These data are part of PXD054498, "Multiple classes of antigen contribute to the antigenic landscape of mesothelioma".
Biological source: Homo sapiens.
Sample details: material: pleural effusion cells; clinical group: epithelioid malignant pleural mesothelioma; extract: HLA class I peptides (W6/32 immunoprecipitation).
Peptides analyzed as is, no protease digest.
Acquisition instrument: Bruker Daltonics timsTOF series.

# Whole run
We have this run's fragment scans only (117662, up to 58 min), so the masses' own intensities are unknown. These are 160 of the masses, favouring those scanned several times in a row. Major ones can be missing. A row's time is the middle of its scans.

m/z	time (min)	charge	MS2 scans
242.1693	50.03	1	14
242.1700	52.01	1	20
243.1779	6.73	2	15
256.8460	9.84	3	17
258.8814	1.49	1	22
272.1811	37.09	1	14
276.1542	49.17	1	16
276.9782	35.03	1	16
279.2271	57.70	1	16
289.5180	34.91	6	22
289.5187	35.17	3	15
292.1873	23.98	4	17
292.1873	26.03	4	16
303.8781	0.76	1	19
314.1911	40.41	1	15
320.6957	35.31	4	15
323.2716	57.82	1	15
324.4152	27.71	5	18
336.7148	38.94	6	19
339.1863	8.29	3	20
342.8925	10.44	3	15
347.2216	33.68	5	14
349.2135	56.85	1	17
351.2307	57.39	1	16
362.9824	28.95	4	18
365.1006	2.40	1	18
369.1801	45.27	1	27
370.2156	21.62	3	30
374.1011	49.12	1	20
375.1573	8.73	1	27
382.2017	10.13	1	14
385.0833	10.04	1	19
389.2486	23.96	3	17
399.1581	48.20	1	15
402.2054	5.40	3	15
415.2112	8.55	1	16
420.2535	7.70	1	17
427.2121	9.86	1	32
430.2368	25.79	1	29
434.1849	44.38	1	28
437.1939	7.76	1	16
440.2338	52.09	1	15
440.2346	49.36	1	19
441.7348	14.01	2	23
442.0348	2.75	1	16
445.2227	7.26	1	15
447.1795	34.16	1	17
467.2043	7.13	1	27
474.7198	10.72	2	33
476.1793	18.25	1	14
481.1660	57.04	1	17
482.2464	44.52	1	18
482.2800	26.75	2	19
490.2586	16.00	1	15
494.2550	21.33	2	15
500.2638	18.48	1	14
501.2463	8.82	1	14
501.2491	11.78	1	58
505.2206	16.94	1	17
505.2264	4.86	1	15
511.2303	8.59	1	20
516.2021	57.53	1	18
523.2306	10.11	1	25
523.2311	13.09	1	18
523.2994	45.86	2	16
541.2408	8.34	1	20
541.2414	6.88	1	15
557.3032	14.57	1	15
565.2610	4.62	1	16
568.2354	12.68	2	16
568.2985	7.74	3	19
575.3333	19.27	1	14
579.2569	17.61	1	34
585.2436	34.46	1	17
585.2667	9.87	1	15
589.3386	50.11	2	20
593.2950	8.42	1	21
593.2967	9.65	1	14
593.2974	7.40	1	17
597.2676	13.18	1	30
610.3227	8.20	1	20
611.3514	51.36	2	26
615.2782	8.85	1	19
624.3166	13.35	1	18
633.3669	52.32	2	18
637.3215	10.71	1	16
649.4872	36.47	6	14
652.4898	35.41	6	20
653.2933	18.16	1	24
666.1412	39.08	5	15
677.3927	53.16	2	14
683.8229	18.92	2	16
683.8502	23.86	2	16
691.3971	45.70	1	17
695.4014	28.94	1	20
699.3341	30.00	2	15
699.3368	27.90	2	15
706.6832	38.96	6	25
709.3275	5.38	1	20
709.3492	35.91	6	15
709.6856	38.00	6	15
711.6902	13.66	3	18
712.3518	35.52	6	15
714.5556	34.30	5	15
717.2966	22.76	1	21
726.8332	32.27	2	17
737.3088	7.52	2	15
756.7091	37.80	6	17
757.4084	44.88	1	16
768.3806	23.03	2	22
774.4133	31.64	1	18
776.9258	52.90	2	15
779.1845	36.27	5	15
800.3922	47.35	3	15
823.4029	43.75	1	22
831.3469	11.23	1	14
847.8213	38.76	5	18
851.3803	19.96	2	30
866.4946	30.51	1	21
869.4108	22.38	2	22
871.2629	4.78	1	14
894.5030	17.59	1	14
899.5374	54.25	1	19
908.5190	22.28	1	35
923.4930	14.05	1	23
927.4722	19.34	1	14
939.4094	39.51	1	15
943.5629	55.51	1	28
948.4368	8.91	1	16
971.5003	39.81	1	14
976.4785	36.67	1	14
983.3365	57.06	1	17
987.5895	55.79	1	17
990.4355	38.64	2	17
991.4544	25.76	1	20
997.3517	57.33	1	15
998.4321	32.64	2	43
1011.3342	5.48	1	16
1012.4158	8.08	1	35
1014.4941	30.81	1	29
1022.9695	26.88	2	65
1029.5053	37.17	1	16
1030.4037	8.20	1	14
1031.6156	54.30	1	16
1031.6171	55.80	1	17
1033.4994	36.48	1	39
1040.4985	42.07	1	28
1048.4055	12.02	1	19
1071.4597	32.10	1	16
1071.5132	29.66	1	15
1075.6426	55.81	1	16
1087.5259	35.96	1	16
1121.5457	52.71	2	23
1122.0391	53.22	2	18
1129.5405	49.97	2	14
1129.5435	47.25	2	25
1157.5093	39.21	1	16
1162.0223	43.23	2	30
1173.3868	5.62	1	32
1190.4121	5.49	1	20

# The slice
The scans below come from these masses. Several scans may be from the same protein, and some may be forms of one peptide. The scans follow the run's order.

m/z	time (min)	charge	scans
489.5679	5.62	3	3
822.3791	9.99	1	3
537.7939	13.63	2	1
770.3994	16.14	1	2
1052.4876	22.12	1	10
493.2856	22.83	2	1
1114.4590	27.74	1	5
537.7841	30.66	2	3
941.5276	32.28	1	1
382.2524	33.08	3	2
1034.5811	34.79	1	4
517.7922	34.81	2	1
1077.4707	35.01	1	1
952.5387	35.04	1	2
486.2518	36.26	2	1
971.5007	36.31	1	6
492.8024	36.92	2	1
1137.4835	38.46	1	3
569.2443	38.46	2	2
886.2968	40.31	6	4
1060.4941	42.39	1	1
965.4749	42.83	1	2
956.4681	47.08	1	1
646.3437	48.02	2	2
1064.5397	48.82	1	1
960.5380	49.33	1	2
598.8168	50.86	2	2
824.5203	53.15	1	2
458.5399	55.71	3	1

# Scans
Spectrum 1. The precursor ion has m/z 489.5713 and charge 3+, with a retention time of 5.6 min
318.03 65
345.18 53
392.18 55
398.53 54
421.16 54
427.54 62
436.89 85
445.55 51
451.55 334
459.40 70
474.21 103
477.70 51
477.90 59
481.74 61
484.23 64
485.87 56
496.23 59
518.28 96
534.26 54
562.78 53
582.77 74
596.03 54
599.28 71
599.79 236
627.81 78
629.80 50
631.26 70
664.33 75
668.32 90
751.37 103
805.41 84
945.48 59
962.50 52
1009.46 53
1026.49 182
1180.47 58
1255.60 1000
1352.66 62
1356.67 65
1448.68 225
Explained peaks: nothing assigned
Candidate: none found

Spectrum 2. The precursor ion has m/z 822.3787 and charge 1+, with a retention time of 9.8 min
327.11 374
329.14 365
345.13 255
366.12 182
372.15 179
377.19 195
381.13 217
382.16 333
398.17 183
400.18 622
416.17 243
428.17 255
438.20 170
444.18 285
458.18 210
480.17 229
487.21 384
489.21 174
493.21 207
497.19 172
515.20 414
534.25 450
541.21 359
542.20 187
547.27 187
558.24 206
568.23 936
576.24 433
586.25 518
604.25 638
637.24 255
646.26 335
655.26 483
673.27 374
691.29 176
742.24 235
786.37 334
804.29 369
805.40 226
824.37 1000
Explained peaks: 604.25 b7, 586.25 b7-H2O, 515.20 b6-H2O, 673.27 b8-H2O, 345.13 b4, 428.17 b5-H2O, 377.19 y4, 547.27 y6-H2O, 691.29 b8
Candidate: GEASTSASI
Chance of being right: 65%
Alternatives: GEAASTSSL, probability 35%

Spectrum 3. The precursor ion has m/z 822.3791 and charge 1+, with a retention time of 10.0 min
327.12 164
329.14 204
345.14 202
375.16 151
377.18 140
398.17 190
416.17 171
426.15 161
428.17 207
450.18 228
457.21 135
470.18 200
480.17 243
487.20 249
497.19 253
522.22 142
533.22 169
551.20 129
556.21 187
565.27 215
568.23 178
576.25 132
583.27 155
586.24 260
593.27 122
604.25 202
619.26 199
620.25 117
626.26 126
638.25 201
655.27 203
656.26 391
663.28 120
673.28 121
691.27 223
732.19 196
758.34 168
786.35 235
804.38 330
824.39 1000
Explained peaks: 804.38 precursor-H2O, 586.24 b7-H2O, 691.27 b8, 565.27 y6, 428.17 b5-H2O, 604.25 b7, 345.14 b4, 533.22 b6, 327.12 b4-H2O, 576.25 a7, 673.28 b8-H2O
Candidate: GEASTSASI
Chance of being right: 75%
Alternatives: GEAASTSSL, probability 15%; SDAASTASL, probability 10%

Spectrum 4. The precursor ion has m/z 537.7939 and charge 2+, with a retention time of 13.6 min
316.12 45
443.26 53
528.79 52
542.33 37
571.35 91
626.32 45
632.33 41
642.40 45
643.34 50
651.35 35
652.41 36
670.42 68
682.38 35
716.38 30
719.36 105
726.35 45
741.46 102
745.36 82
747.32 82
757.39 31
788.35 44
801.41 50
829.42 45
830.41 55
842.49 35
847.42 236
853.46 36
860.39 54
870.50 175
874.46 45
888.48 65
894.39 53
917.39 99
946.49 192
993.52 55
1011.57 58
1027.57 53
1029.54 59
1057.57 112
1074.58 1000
Explained peaks: 1074.58 precursor, 847.42 y7, 946.49 y8, 870.50 b8, 719.36 y6, 741.46 b7, 571.35 b5, 670.42 b6, 443.26 b4, 528.79 precursor-H2O++, 316.12 y2-H2O, 829.42 y7-H2O, 632.33 y5, 652.41 b6-H2O, 842.49 a8
Candidate: KVQSKVAEW
Chance of being right: 99%
Alternatives: -

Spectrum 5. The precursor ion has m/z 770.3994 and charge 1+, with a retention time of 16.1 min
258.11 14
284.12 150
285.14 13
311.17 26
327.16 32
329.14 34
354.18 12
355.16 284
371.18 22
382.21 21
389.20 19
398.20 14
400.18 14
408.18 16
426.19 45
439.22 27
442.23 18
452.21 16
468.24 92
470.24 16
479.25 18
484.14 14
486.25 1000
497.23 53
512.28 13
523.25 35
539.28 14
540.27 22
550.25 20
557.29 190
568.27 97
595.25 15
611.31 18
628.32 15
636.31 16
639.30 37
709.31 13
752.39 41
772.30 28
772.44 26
Explained peaks: 486.25 y5, 355.16 int APGE, 557.29 y6, 284.12 int PGE, 568.27 b7, 468.24 y5-H2O, 752.39 precursor-H2O, 639.30 b8, 439.22 b6, 311.17 int AAAP, 371.18 y4-H2O, 540.27 a7, 550.25 b7-H2O, 389.20 y4, 611.31 a8, 628.32 y7, 539.28 y6-H2O
Candidate: AAAAPGEAL
Chance of being right: 90%
Alternatives: DPAAAAAAL, probability 5%

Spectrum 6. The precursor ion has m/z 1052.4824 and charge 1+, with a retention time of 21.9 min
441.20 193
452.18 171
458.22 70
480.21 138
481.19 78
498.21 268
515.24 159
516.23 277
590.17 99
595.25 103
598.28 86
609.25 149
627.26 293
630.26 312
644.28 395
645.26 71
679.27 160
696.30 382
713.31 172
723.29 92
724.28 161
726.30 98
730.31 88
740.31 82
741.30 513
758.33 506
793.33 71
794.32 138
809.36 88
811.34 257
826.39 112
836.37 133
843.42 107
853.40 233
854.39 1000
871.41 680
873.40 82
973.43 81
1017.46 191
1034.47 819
Explained peaks: 854.39 b8-NH3, 1034.47 precursor-H2O, 871.41 b8, 741.30 b7-NH3, 758.33 b7, 644.28 b6, 696.30 y6, 627.26 b6-NH3, 498.21 b5-NH3, 811.34 y7, 853.40 b8-H2O, 441.20 b4-NH3, 679.27 y6-NH3, 515.24 b5, 794.32 y7-NH3, 843.42 a8, 595.25 y5, 740.31 b7-H2O, 793.33 y7-H2O, 458.22 b4
Candidate: QIDTGENLY
Chance of being right: 99%
Alternatives: -

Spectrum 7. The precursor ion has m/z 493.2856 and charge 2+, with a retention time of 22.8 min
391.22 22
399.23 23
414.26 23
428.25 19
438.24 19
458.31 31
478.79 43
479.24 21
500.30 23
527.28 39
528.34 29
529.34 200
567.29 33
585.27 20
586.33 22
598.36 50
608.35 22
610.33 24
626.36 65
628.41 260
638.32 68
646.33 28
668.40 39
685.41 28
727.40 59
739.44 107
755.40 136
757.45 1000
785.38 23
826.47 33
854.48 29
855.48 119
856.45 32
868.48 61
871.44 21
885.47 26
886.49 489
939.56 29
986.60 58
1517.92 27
Explained peaks: 757.45 y7, 886.49 y8, 628.41 y6, 529.34 y5, 755.40 b7, 739.44 y7-H2O, 868.48 y8-H2O, 727.40 a7, 458.31 y4
Candidate: VEEVARAVL
Chance of being right: 99%
Alternatives: -

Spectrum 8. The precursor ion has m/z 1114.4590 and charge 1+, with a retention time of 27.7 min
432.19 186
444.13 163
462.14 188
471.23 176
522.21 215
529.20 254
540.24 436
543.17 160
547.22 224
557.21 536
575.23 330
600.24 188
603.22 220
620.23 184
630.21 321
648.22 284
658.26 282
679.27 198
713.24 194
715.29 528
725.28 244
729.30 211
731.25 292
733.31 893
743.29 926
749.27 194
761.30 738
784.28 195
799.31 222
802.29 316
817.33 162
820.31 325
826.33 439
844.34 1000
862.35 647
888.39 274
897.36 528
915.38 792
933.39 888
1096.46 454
Explained peaks: 844.34 b8-H2O, 743.29 b7-H2O, 733.31 a7, 933.39 b9, 915.38 b9-H2O, 761.30 b7, 862.35 b8, 557.21 b6-H2O, 1096.46 precursor-H2O, 540.24 y4, 575.23 b6, 799.31 y7, 432.19 int GSWT
Candidate: LSDDGSWTAY
Chance of being right: 99%
Alternatives: -

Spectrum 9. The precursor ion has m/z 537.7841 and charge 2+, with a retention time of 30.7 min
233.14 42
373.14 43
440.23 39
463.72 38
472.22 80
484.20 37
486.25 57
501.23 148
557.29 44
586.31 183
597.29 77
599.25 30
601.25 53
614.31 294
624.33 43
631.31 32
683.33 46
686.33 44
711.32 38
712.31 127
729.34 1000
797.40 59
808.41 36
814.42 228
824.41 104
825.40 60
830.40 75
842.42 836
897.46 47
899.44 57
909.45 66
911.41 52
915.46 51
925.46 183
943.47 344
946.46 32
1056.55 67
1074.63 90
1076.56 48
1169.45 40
Explained peaks: 729.34 b6, 842.42 b7, 943.47 b8, 614.31 b5, 814.42 a7, 925.46 b8-H2O, 501.23 b4, 712.31 b6-NH3, 824.41 b7-H2O, 825.40 b7-NH3, 915.46 a8, 373.14 int EEN, 463.72 b8-NH3++, 711.32 b6-H2O, 484.20 b4-NH3, 946.46 y8
Candidate: KEENIDITL
Chance of being right: 99%
Alternatives: -

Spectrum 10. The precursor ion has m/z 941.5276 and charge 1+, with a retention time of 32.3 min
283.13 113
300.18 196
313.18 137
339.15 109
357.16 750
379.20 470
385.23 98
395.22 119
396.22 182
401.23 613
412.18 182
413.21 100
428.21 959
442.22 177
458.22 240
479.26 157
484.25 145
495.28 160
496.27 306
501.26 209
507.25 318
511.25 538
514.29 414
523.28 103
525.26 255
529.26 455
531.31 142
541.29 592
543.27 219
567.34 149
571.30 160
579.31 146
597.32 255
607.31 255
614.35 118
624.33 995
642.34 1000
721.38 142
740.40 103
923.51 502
Explained peaks: 642.34 b7, 624.33 b7-H2O, 428.21 b5, 357.16 b4, 401.23 y4, 541.29 b6, 923.51 precursor-H2O, 567.34 y6-H2O, 721.38 b8-H2O, 523.28 b6-H2O
Candidate: GADLALTPLA
Chance of being right: 55%
Alternatives: VEQALTPAL, probability 35%

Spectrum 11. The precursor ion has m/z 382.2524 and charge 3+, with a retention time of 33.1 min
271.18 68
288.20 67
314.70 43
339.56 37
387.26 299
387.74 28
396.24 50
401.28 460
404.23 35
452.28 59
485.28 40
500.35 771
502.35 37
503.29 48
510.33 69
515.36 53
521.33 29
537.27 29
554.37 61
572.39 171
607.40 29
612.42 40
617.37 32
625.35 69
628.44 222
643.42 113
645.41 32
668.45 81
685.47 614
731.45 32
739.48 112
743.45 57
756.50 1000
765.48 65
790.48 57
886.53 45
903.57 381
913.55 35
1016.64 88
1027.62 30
Explained peaks: 756.50 y7, 500.35 y4, 685.47 y6, 401.28 y3, 903.57 y8, 628.44 y5, 739.48 y7-NH3, 1016.64 y9, 668.45 y6-NH3, 271.18 y2-NH3, 288.20 y2, 452.28 y8++, 886.53 y8-NH3, 339.56 y9+++, 404.23 int FAGK, 645.41 b6
Candidate: KIFAGKVLRL
Chance of being right: 99%
Alternatives: -

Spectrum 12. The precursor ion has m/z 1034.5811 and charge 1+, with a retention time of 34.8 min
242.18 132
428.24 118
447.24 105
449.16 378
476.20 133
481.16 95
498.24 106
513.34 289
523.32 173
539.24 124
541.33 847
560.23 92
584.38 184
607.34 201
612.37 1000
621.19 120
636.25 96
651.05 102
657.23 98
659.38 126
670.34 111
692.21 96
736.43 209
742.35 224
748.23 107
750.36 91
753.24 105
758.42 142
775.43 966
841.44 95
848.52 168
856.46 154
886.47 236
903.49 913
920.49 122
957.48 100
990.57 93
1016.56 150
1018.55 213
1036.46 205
Explained peaks: 612.37 b6, 775.43 b7, 903.49 b8, 541.33 b5, 513.34 a5, 886.47 b8-NH3, 607.34 y5, 584.38 a6, 523.32 b5-H2O, 848.52 y7, 1016.56 precursor-H2O, 242.18 int LK, 428.24 b4
Candidate: GELKIAYQL
Chance of being right: 99%
Alternatives: -

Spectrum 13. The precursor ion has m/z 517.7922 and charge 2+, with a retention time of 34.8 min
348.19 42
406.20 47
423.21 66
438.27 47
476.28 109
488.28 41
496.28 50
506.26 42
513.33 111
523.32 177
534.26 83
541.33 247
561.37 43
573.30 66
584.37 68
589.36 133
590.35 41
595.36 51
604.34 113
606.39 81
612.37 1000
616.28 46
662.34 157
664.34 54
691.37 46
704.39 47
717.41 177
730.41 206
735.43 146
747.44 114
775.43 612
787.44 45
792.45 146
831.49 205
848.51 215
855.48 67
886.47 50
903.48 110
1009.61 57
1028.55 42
Same neutral mass as scan 12, in a different charge state and at about the same time. Shared peaks include scan 12's b5, b6, b7, b8 and y7.
Explained peaks: 612.37 b6, 775.43 b7, 541.33 b5, 848.51 y7, 831.49 y7-NH3, 523.32 b5-H2O, 735.43 y6, 747.44 a7, 513.33 a5, 903.48 b8, 476.28 int KIAY, 584.37 a6, 423.21 y3, 886.47 b8-NH3, 406.20 y3-NH3, 348.19 int IAY
Candidate: GELKIAYQL
Chance of being right: 99%
Alternatives: -

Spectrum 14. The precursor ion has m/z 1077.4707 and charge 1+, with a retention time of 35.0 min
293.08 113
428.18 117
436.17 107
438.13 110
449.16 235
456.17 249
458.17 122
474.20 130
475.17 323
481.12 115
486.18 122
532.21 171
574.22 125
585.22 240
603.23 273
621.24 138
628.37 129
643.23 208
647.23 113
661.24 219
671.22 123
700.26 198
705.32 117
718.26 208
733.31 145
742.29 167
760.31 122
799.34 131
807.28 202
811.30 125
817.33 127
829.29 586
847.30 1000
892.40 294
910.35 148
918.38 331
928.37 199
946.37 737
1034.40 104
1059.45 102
Explained peaks: 847.30 b7, 946.37 b8, 829.29 b7-H2O, 918.38 a8, 603.23 b5, 585.22 b5-H2O, 718.26 b6, 928.37 b8-H2O, 700.26 b6-H2O, 532.21 int WTED, 474.20 b4, 705.32 y6, 1059.45 precursor-H2O
Candidate: GEWTEDEVL
Chance of being right: 98%
Alternatives: -

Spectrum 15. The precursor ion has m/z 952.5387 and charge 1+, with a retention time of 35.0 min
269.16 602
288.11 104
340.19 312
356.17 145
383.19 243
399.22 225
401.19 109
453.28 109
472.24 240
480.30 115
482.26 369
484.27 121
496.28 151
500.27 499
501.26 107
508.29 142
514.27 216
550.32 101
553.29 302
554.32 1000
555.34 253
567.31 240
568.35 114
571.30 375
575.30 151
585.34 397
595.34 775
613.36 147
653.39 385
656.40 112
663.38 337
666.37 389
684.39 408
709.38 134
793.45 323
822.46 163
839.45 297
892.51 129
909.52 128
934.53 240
Explained peaks: 554.32 y5, 595.34 b6-H2O, 269.16 y2, 500.27 b5, 684.39 b7, 666.37 b7-H2O, 653.39 y6, 482.26 b5-H2O, 340.19 y3, 555.34 y5 isotope, 934.53 precursor-H2O, 399.22 b4, 656.40 a7, 501.26 b5 isotope
Candidate: GEIVTIAHL
Chance of being right: 99%
Alternatives: -

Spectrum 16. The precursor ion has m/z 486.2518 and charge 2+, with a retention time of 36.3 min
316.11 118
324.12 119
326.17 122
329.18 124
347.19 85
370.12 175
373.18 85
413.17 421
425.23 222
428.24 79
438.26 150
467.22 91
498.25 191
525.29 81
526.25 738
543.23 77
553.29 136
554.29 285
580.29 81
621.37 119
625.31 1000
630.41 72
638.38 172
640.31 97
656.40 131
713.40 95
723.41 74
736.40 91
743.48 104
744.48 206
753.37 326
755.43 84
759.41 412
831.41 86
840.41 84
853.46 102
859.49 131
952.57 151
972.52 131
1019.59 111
Explained peaks: 625.31 b6, 526.25 b5, 413.17 b4, 753.37 b7, 425.23 int DPLV, 498.25 a5, 638.38 y6-H2O, 656.40 y6, 329.18 y3-H2O, 326.17 int DPL, 316.11 b3, 347.19 y3, 840.41 b8, 525.29 int PLVQS, 428.24 y4-H2O
Candidate: AEDPLVQSL
Chance of being right: 99%
Alternatives: -

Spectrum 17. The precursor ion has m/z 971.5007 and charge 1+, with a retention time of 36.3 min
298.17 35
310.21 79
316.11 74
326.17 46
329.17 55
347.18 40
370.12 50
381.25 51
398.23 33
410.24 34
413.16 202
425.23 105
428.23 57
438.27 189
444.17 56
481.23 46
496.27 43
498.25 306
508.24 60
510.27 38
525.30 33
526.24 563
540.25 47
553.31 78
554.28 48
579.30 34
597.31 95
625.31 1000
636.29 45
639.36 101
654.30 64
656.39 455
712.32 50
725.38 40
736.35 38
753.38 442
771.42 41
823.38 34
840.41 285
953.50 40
Same neutral mass as scan 16, in a different charge state and at about the same time. Recurring here: scan 16's b3, b4, b5, b6, b7, b8 and y6.
Explained peaks: 625.31 b6, 526.24 b5, 656.39 y6, 753.38 b7, 498.25 a5, 840.41 b8, 413.16 b4, 438.27 int PLVQ, 425.23 int DPLV, 639.36 y6-NH3, 310.21 int PLV, 316.11 b3, 508.24 b5-H2O, 326.17 int DPL, 771.42 y7, 725.38 a7, 953.50 precursor-H2O, 736.35 b7-NH3, 823.38 b8-NH3, 525.30 int PLVQS
Candidate: AEDPLVQSL
Chance of being right: 99%
Alternatives: -

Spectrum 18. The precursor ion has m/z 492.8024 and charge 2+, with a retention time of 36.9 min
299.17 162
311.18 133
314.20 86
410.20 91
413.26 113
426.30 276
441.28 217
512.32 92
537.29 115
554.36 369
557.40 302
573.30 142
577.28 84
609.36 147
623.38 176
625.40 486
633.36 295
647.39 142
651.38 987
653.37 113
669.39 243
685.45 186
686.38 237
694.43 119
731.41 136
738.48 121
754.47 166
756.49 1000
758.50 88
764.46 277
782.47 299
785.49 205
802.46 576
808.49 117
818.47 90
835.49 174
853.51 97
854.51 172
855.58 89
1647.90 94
Explained peaks: 756.49 y7, 651.38 b6-H2O, 557.40 y5, 782.47 b7, 764.46 b7-H2O, 426.30 int KLLA, 669.39 b6, 441.28 int AQKL, 685.45 y6, 835.49 b8-H2O, 754.47 a7, 299.17 int VAQ, 853.51 b8, 410.20 b4-H2O, 855.58 y8
Candidate: EVAQKLLAL
Chance of being right: 99%
Alternatives: -

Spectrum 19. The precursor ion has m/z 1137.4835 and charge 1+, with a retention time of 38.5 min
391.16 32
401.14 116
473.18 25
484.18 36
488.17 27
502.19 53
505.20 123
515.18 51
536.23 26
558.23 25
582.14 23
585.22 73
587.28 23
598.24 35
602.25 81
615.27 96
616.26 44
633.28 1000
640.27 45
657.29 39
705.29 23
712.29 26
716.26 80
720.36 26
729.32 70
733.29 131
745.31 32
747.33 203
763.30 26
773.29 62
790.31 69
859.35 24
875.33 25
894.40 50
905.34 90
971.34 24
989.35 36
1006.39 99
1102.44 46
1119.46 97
Explained peaks: 633.28 y6, 747.33 y7, 733.29 b6, 505.20 b4, 401.14 int PMGD, 1006.39 b9, 1119.46 precursor-H2O, 615.27 y6-H2O, 905.34 b8, 602.25 b5, 716.26 b6-NH3, 585.22 b5-NH3, 729.32 y7-H2O, 790.31 b7, 773.29 b7-NH3, 502.19 int PMGDT, 894.40 y8, 989.35 b9-NH3, 391.16 b3, 536.23 y5, 705.29 a6
Candidate: NEFNPMGDTL
Chance of being right: 99%
Alternatives: -

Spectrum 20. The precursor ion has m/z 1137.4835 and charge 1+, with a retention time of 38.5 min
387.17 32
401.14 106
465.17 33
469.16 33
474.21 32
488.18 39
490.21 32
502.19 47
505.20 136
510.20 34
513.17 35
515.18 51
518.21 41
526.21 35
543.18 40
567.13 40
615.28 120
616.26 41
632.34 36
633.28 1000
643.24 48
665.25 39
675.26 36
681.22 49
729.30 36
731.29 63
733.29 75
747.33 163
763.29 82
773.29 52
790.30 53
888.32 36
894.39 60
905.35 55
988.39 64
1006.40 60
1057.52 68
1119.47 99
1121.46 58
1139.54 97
Same precursor as scan 19 and at about the same time. Recurring here: that scan's b4, b6, y6, y7 and y8.
Explained peaks: 633.28 y6, 747.33 y7, 505.20 b4, 615.28 y6-H2O, 401.14 int PMGD, 1119.47 precursor-H2O, 733.29 b6, 894.39 y8, 773.29 b7-NH3, 502.19 int PMGDT, 888.32 b8-NH3, 490.21 int FNPM
Candidate: NEFNPMGDTL
Chance of being right: 99%
Alternatives: -

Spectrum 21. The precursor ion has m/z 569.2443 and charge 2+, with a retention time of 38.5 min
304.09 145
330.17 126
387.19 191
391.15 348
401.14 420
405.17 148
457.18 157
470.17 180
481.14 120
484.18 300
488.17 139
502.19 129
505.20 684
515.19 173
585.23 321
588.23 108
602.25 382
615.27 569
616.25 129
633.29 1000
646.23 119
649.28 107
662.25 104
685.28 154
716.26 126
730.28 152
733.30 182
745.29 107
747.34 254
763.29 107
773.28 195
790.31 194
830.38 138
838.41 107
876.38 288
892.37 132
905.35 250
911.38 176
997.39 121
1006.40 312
Same neutral mass as scan 19, in a different charge state and at about the same time. Recurring here: that scan's b4, b5, b6, b7, b8, b9, y6 and y7.
Explained peaks: 633.29 y6, 505.20 b4, 615.27 y6-H2O, 401.14 int PMGD, 602.25 b5, 391.15 b3, 585.23 b5-NH3, 1006.40 b9, 876.38 y8-H2O, 747.34 y7, 905.35 b8, 773.28 b7-NH3, 790.31 b7, 387.19 y4-H2O, 733.30 b6, 304.09 int MGD, 488.17 b4-NH3, 716.26 b6-NH3, 330.17 y3-H2O
Candidate: NEFNPMGDTL
Chance of being right: 99%
Alternatives: -

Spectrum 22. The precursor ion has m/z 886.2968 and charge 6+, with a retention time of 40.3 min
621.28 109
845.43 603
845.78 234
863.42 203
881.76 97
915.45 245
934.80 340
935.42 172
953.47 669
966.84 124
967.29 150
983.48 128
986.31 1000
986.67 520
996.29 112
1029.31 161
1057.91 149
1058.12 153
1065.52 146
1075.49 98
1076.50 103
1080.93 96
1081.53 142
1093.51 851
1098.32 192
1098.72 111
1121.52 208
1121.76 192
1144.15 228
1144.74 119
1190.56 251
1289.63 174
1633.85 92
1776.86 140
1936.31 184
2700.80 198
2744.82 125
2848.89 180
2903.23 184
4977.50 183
Explained peaks: nothing assigned
Candidate: no confident match

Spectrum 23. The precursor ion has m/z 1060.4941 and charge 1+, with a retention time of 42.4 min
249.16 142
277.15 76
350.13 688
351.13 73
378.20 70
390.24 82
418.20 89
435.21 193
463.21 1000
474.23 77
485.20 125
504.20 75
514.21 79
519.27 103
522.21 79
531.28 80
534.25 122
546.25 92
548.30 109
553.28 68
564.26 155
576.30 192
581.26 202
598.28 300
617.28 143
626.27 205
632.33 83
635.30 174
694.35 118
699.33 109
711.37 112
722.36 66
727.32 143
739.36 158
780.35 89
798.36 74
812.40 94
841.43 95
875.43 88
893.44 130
Explained peaks: 463.21 b4, 350.13 b3, 598.28 y5, 435.21 a4, 576.30 b5, 739.36 b6, 249.16 int YI-CO, 893.44 b8-H2O, 485.20 y4, 711.37 y6, 548.30 a5, 519.27 int EYII, 390.24 int YII, 277.15 int YI, 351.13 b3 isotope, 378.20 int IYT
Candidate: GEYIIYTAM
Chance of being right: 99%
Alternatives: -

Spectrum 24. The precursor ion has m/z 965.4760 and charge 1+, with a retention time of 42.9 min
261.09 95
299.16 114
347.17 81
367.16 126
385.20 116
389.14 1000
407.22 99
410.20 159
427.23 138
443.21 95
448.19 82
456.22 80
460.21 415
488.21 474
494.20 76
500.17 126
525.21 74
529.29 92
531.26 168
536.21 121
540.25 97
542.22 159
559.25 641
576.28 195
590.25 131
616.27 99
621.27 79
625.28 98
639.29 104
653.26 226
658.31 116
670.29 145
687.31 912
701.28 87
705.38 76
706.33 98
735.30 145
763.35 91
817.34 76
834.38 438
Explained peaks: 389.14 b3, 687.31 b6, 559.25 b5, 488.21 b4, 834.38 b7, 531.26 a5, 542.22 b5-NH3, 670.29 b6-NH3, 427.23 int QVAQ, 299.16 int QVA, 407.22 y3, 261.09 b2, 347.17 int AQF, 817.34 b7-NH3, 705.38 y6
Candidate: MEQVAQFL
Chance of being right: 99%
Alternatives: -

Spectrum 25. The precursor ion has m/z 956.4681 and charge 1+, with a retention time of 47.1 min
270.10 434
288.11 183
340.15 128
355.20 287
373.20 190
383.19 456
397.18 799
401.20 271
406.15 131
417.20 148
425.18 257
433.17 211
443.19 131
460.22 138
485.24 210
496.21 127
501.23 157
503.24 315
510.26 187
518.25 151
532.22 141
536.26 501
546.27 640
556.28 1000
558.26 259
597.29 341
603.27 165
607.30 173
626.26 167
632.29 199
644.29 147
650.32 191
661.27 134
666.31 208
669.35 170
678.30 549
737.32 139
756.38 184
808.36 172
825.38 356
Explained peaks: 556.28 y5, 678.30 b7, 383.19 b4-H2O, 825.38 b8, 401.20 b4, 425.18 int YGGF, 373.20 a4, 756.38 y7, 288.11 b3, 669.35 y6, 603.27 b6-H2O
Candidate: AESIYGGFL
Chance of being right: 99%
Alternatives: -

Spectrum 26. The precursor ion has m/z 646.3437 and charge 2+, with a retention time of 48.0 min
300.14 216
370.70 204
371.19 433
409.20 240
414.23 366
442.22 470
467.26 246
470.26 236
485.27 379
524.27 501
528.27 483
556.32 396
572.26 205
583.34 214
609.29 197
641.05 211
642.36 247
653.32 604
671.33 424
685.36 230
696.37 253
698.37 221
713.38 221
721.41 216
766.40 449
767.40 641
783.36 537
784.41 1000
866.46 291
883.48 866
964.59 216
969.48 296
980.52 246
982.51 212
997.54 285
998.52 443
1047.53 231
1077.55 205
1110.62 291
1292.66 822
Explained peaks: 784.41 b8, 883.48 b9, 767.40 b8-NH3, 653.32 b7-H2O, 766.40 b8-H2O, 371.19 b4, 671.33 b7, 414.23 int VNSL, 1110.62 b11, 866.46 b9-NH3, 997.54 b10, 980.52 b10-NH3, 409.20 y3, 470.26 b5, 300.14 b3
Candidate: VEAAVNSLVNLY
Chance of being right: 99%
Alternatives: -

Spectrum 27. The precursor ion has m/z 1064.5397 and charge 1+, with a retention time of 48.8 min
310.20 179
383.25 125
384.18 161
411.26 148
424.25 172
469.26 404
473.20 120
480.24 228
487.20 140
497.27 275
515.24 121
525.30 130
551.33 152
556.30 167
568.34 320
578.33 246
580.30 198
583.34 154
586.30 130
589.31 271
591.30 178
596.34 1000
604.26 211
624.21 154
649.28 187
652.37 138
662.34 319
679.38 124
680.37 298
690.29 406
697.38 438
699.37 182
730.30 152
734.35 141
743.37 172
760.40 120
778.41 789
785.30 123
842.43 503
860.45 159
Explained peaks: 596.34 b6, 778.41 y6, 842.43 b8-H2O, 697.38 b7, 469.26 a5, 568.34 a6, 680.37 b7-NH3, 497.27 b5, 578.33 b6-H2O, 480.24 b5-NH3, 310.20 int PLV, 424.25 int NPLV, 384.18 b4, 860.45 b8, 411.26 int PLVT, 679.38 b7-H2O, 760.40 y6-H2O
Candidate: ATNPLVTYW
Chance of being right: 99%
Alternatives: -

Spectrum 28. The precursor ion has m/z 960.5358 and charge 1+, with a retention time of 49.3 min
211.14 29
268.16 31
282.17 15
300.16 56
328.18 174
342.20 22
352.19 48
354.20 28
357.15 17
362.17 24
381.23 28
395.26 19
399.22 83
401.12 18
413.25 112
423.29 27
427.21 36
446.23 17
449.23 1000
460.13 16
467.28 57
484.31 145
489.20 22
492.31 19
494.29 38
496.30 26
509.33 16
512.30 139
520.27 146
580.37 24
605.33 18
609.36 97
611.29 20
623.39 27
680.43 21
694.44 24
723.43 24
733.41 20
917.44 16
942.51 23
Explained peaks: 449.23 y4, 328.18 b3, 520.27 y5, 484.31 a5, 512.30 b5, 609.36 b6, 399.22 int VDLA, 300.16 int DLA, 352.19 y3, 494.29 b5-H2O, 268.16 int PLG, 211.14 int PL, 942.51 precursor-H2O, 395.26 int LAPL
Candidate: LVDLAPLGY
Chance of being right: 99%
Alternatives: -

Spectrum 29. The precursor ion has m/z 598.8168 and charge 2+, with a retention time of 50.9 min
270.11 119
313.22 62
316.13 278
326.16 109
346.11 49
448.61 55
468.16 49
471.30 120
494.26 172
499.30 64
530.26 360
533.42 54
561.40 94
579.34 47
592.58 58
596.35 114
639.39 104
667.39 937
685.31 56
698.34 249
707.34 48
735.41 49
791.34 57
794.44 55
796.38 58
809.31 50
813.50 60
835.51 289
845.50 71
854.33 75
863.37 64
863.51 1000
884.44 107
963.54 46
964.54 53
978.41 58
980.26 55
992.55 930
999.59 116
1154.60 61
Explained peaks: 863.51 b8, 667.39 b6, 992.55 b9, 530.26 y4, 835.51 a8, 316.13 y2-H2O, 698.34 y6, 494.26 int PAPVE, 471.30 a4, 596.35 b5, 639.39 a6, 845.50 b8-H2O, 499.30 b4, 313.22 b3, 964.54 a9
Candidate: KLAWPAPVEW
Chance of being right: 99%
Alternatives: -

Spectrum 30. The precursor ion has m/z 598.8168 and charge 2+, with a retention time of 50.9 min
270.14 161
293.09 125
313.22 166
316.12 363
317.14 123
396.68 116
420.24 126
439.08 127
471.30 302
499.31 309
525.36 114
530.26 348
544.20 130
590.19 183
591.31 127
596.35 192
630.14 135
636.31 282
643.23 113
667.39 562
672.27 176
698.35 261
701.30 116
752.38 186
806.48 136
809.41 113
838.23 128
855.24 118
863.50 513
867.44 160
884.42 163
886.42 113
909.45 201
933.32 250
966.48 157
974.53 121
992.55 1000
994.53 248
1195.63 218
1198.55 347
Same precursor as scan 29 and at about the same time. Recurring here: that scan's b3, b4, b5, b6, b8, b9, y4 and y6.
Explained peaks: 992.55 b9, 667.39 b6, 863.50 b8, 316.12 y2-H2O, 530.26 y4, 499.31 b4, 471.30 a4, 698.35 y6, 596.35 b5, 313.22 b3, 884.42 y7, 974.53 b9-H2O
Candidate: KLAWPAPVEW
Chance of being right: 99%
Alternatives: -

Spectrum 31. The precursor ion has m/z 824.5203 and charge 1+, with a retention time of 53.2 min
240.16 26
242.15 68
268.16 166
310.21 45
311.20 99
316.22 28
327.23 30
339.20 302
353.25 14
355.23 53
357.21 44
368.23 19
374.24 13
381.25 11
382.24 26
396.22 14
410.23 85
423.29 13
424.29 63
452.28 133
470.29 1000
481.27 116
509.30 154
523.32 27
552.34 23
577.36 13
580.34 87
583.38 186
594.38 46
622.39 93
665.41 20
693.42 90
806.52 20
Explained peaks: 470.29 y5, 339.20 int PGLA, 583.38 y6, 268.16 int IPG, 509.30 b6, 452.28 b5, 622.39 b7, 693.42 b8, 242.15 b3, 424.29 a5, 355.23 b4, 310.21 int VIP, 327.23 a4, 316.22 y3, 381.25 int AVIP
Candidate: AAVIPGLAL
Chance of being right: 50%
Alternatives: GLALPGLAL, probability 45%

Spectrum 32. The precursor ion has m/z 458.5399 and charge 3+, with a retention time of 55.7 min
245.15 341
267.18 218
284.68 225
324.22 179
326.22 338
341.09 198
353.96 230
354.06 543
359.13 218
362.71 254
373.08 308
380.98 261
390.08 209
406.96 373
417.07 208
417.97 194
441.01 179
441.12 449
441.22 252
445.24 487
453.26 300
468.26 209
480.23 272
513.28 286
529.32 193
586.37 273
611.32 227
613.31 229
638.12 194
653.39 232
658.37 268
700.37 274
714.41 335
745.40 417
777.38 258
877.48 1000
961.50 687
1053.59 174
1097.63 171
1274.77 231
Explained peaks: nothing assigned
Candidate: unidentified

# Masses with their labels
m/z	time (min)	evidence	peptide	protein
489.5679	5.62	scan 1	no label	-
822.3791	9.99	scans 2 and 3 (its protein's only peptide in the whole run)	GEASTSASI (uncertain)	CDC73, if the peptide is right (rests on one peptide)
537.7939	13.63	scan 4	KVQSKVAEW	ADGRG6
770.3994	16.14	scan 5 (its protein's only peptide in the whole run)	AAAAPGEAL	IRX2 (rests on one peptide)
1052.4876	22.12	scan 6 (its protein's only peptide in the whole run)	QIDTGENLY	ZNF267 (rests on one peptide)
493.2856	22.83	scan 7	VEEVARAVL	HAUS6
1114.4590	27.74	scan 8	LSDDGSWTAY	DTX2
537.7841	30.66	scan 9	KEENIDITL	ADGRG6
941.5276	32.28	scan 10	GADLALTPLA (uncertain)	-
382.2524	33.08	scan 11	KIFAGKVLRL	UBAC1
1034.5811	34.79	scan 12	GELKIAYQL	COPB2
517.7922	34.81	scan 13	GELKIAYQL	COPB2
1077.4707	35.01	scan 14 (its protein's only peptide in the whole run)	GEWTEDEVL	CAPS (rests on one peptide)
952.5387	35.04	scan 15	GEIVTIAHL	COPB2
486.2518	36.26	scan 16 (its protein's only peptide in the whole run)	AEDPLVQSL	LSS (rests on one peptide)
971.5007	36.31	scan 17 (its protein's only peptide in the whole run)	AEDPLVQSL	LSS (rests on one peptide)
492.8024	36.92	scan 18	EVAQKLLAL	UBAC1
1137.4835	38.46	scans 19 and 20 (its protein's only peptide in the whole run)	NEFNPMGDTL	DDB2 (rests on one peptide)
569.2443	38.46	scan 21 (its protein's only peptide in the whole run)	NEFNPMGDTL	DDB2 (rests on one peptide)
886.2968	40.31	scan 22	no label	-
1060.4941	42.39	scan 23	GEYIIYTAM	COPB2
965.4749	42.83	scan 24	MEQVAQFL	TAGLN
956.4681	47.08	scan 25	AESIYGGFL	COPB2
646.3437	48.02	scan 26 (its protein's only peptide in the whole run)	VEAAVNSLVNLY	FTL (rests on one peptide)
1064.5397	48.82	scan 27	ATNPLVTYW	ADGRG6
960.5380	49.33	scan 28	LVDLAPLGY	DTX2
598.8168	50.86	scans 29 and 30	KLAWPAPVEW	SEMA3B
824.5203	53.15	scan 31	AAVIPGLAL (only a guess)	SEMA3B, if the peptide is right
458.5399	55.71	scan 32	no label	-

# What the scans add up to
- Scans 4, 9 and 27: 3 peptides of Adhesion G-protein coupled receptor G6 (ADGRG6, Q86SQ4). These scans cover residues 428-436, 564-572 and 619-627 of its 1221 residues.
- Scans 8 and 28: 2 peptides of Probable E3 ubiquitin-protein ligase DTX2 (DTX2, Q86UW9). These scans cover residues 115-124 and 142-150 of its 622 residues.
- Scans 11 and 18: 2 peptides of Ubiquitin-associated domain-containing protein 1 (UBAC1, Q9BSL1). These scans cover residues 7-16 and 161-169 of its 405 residues.
- Scans 12, 13, 15, 23 and 25: 4 peptides of Coatomer subunit beta' (COPB2, P35606). These scans cover residues 373-381, 430-438, 549-557 and 652-660 of its 906 residues.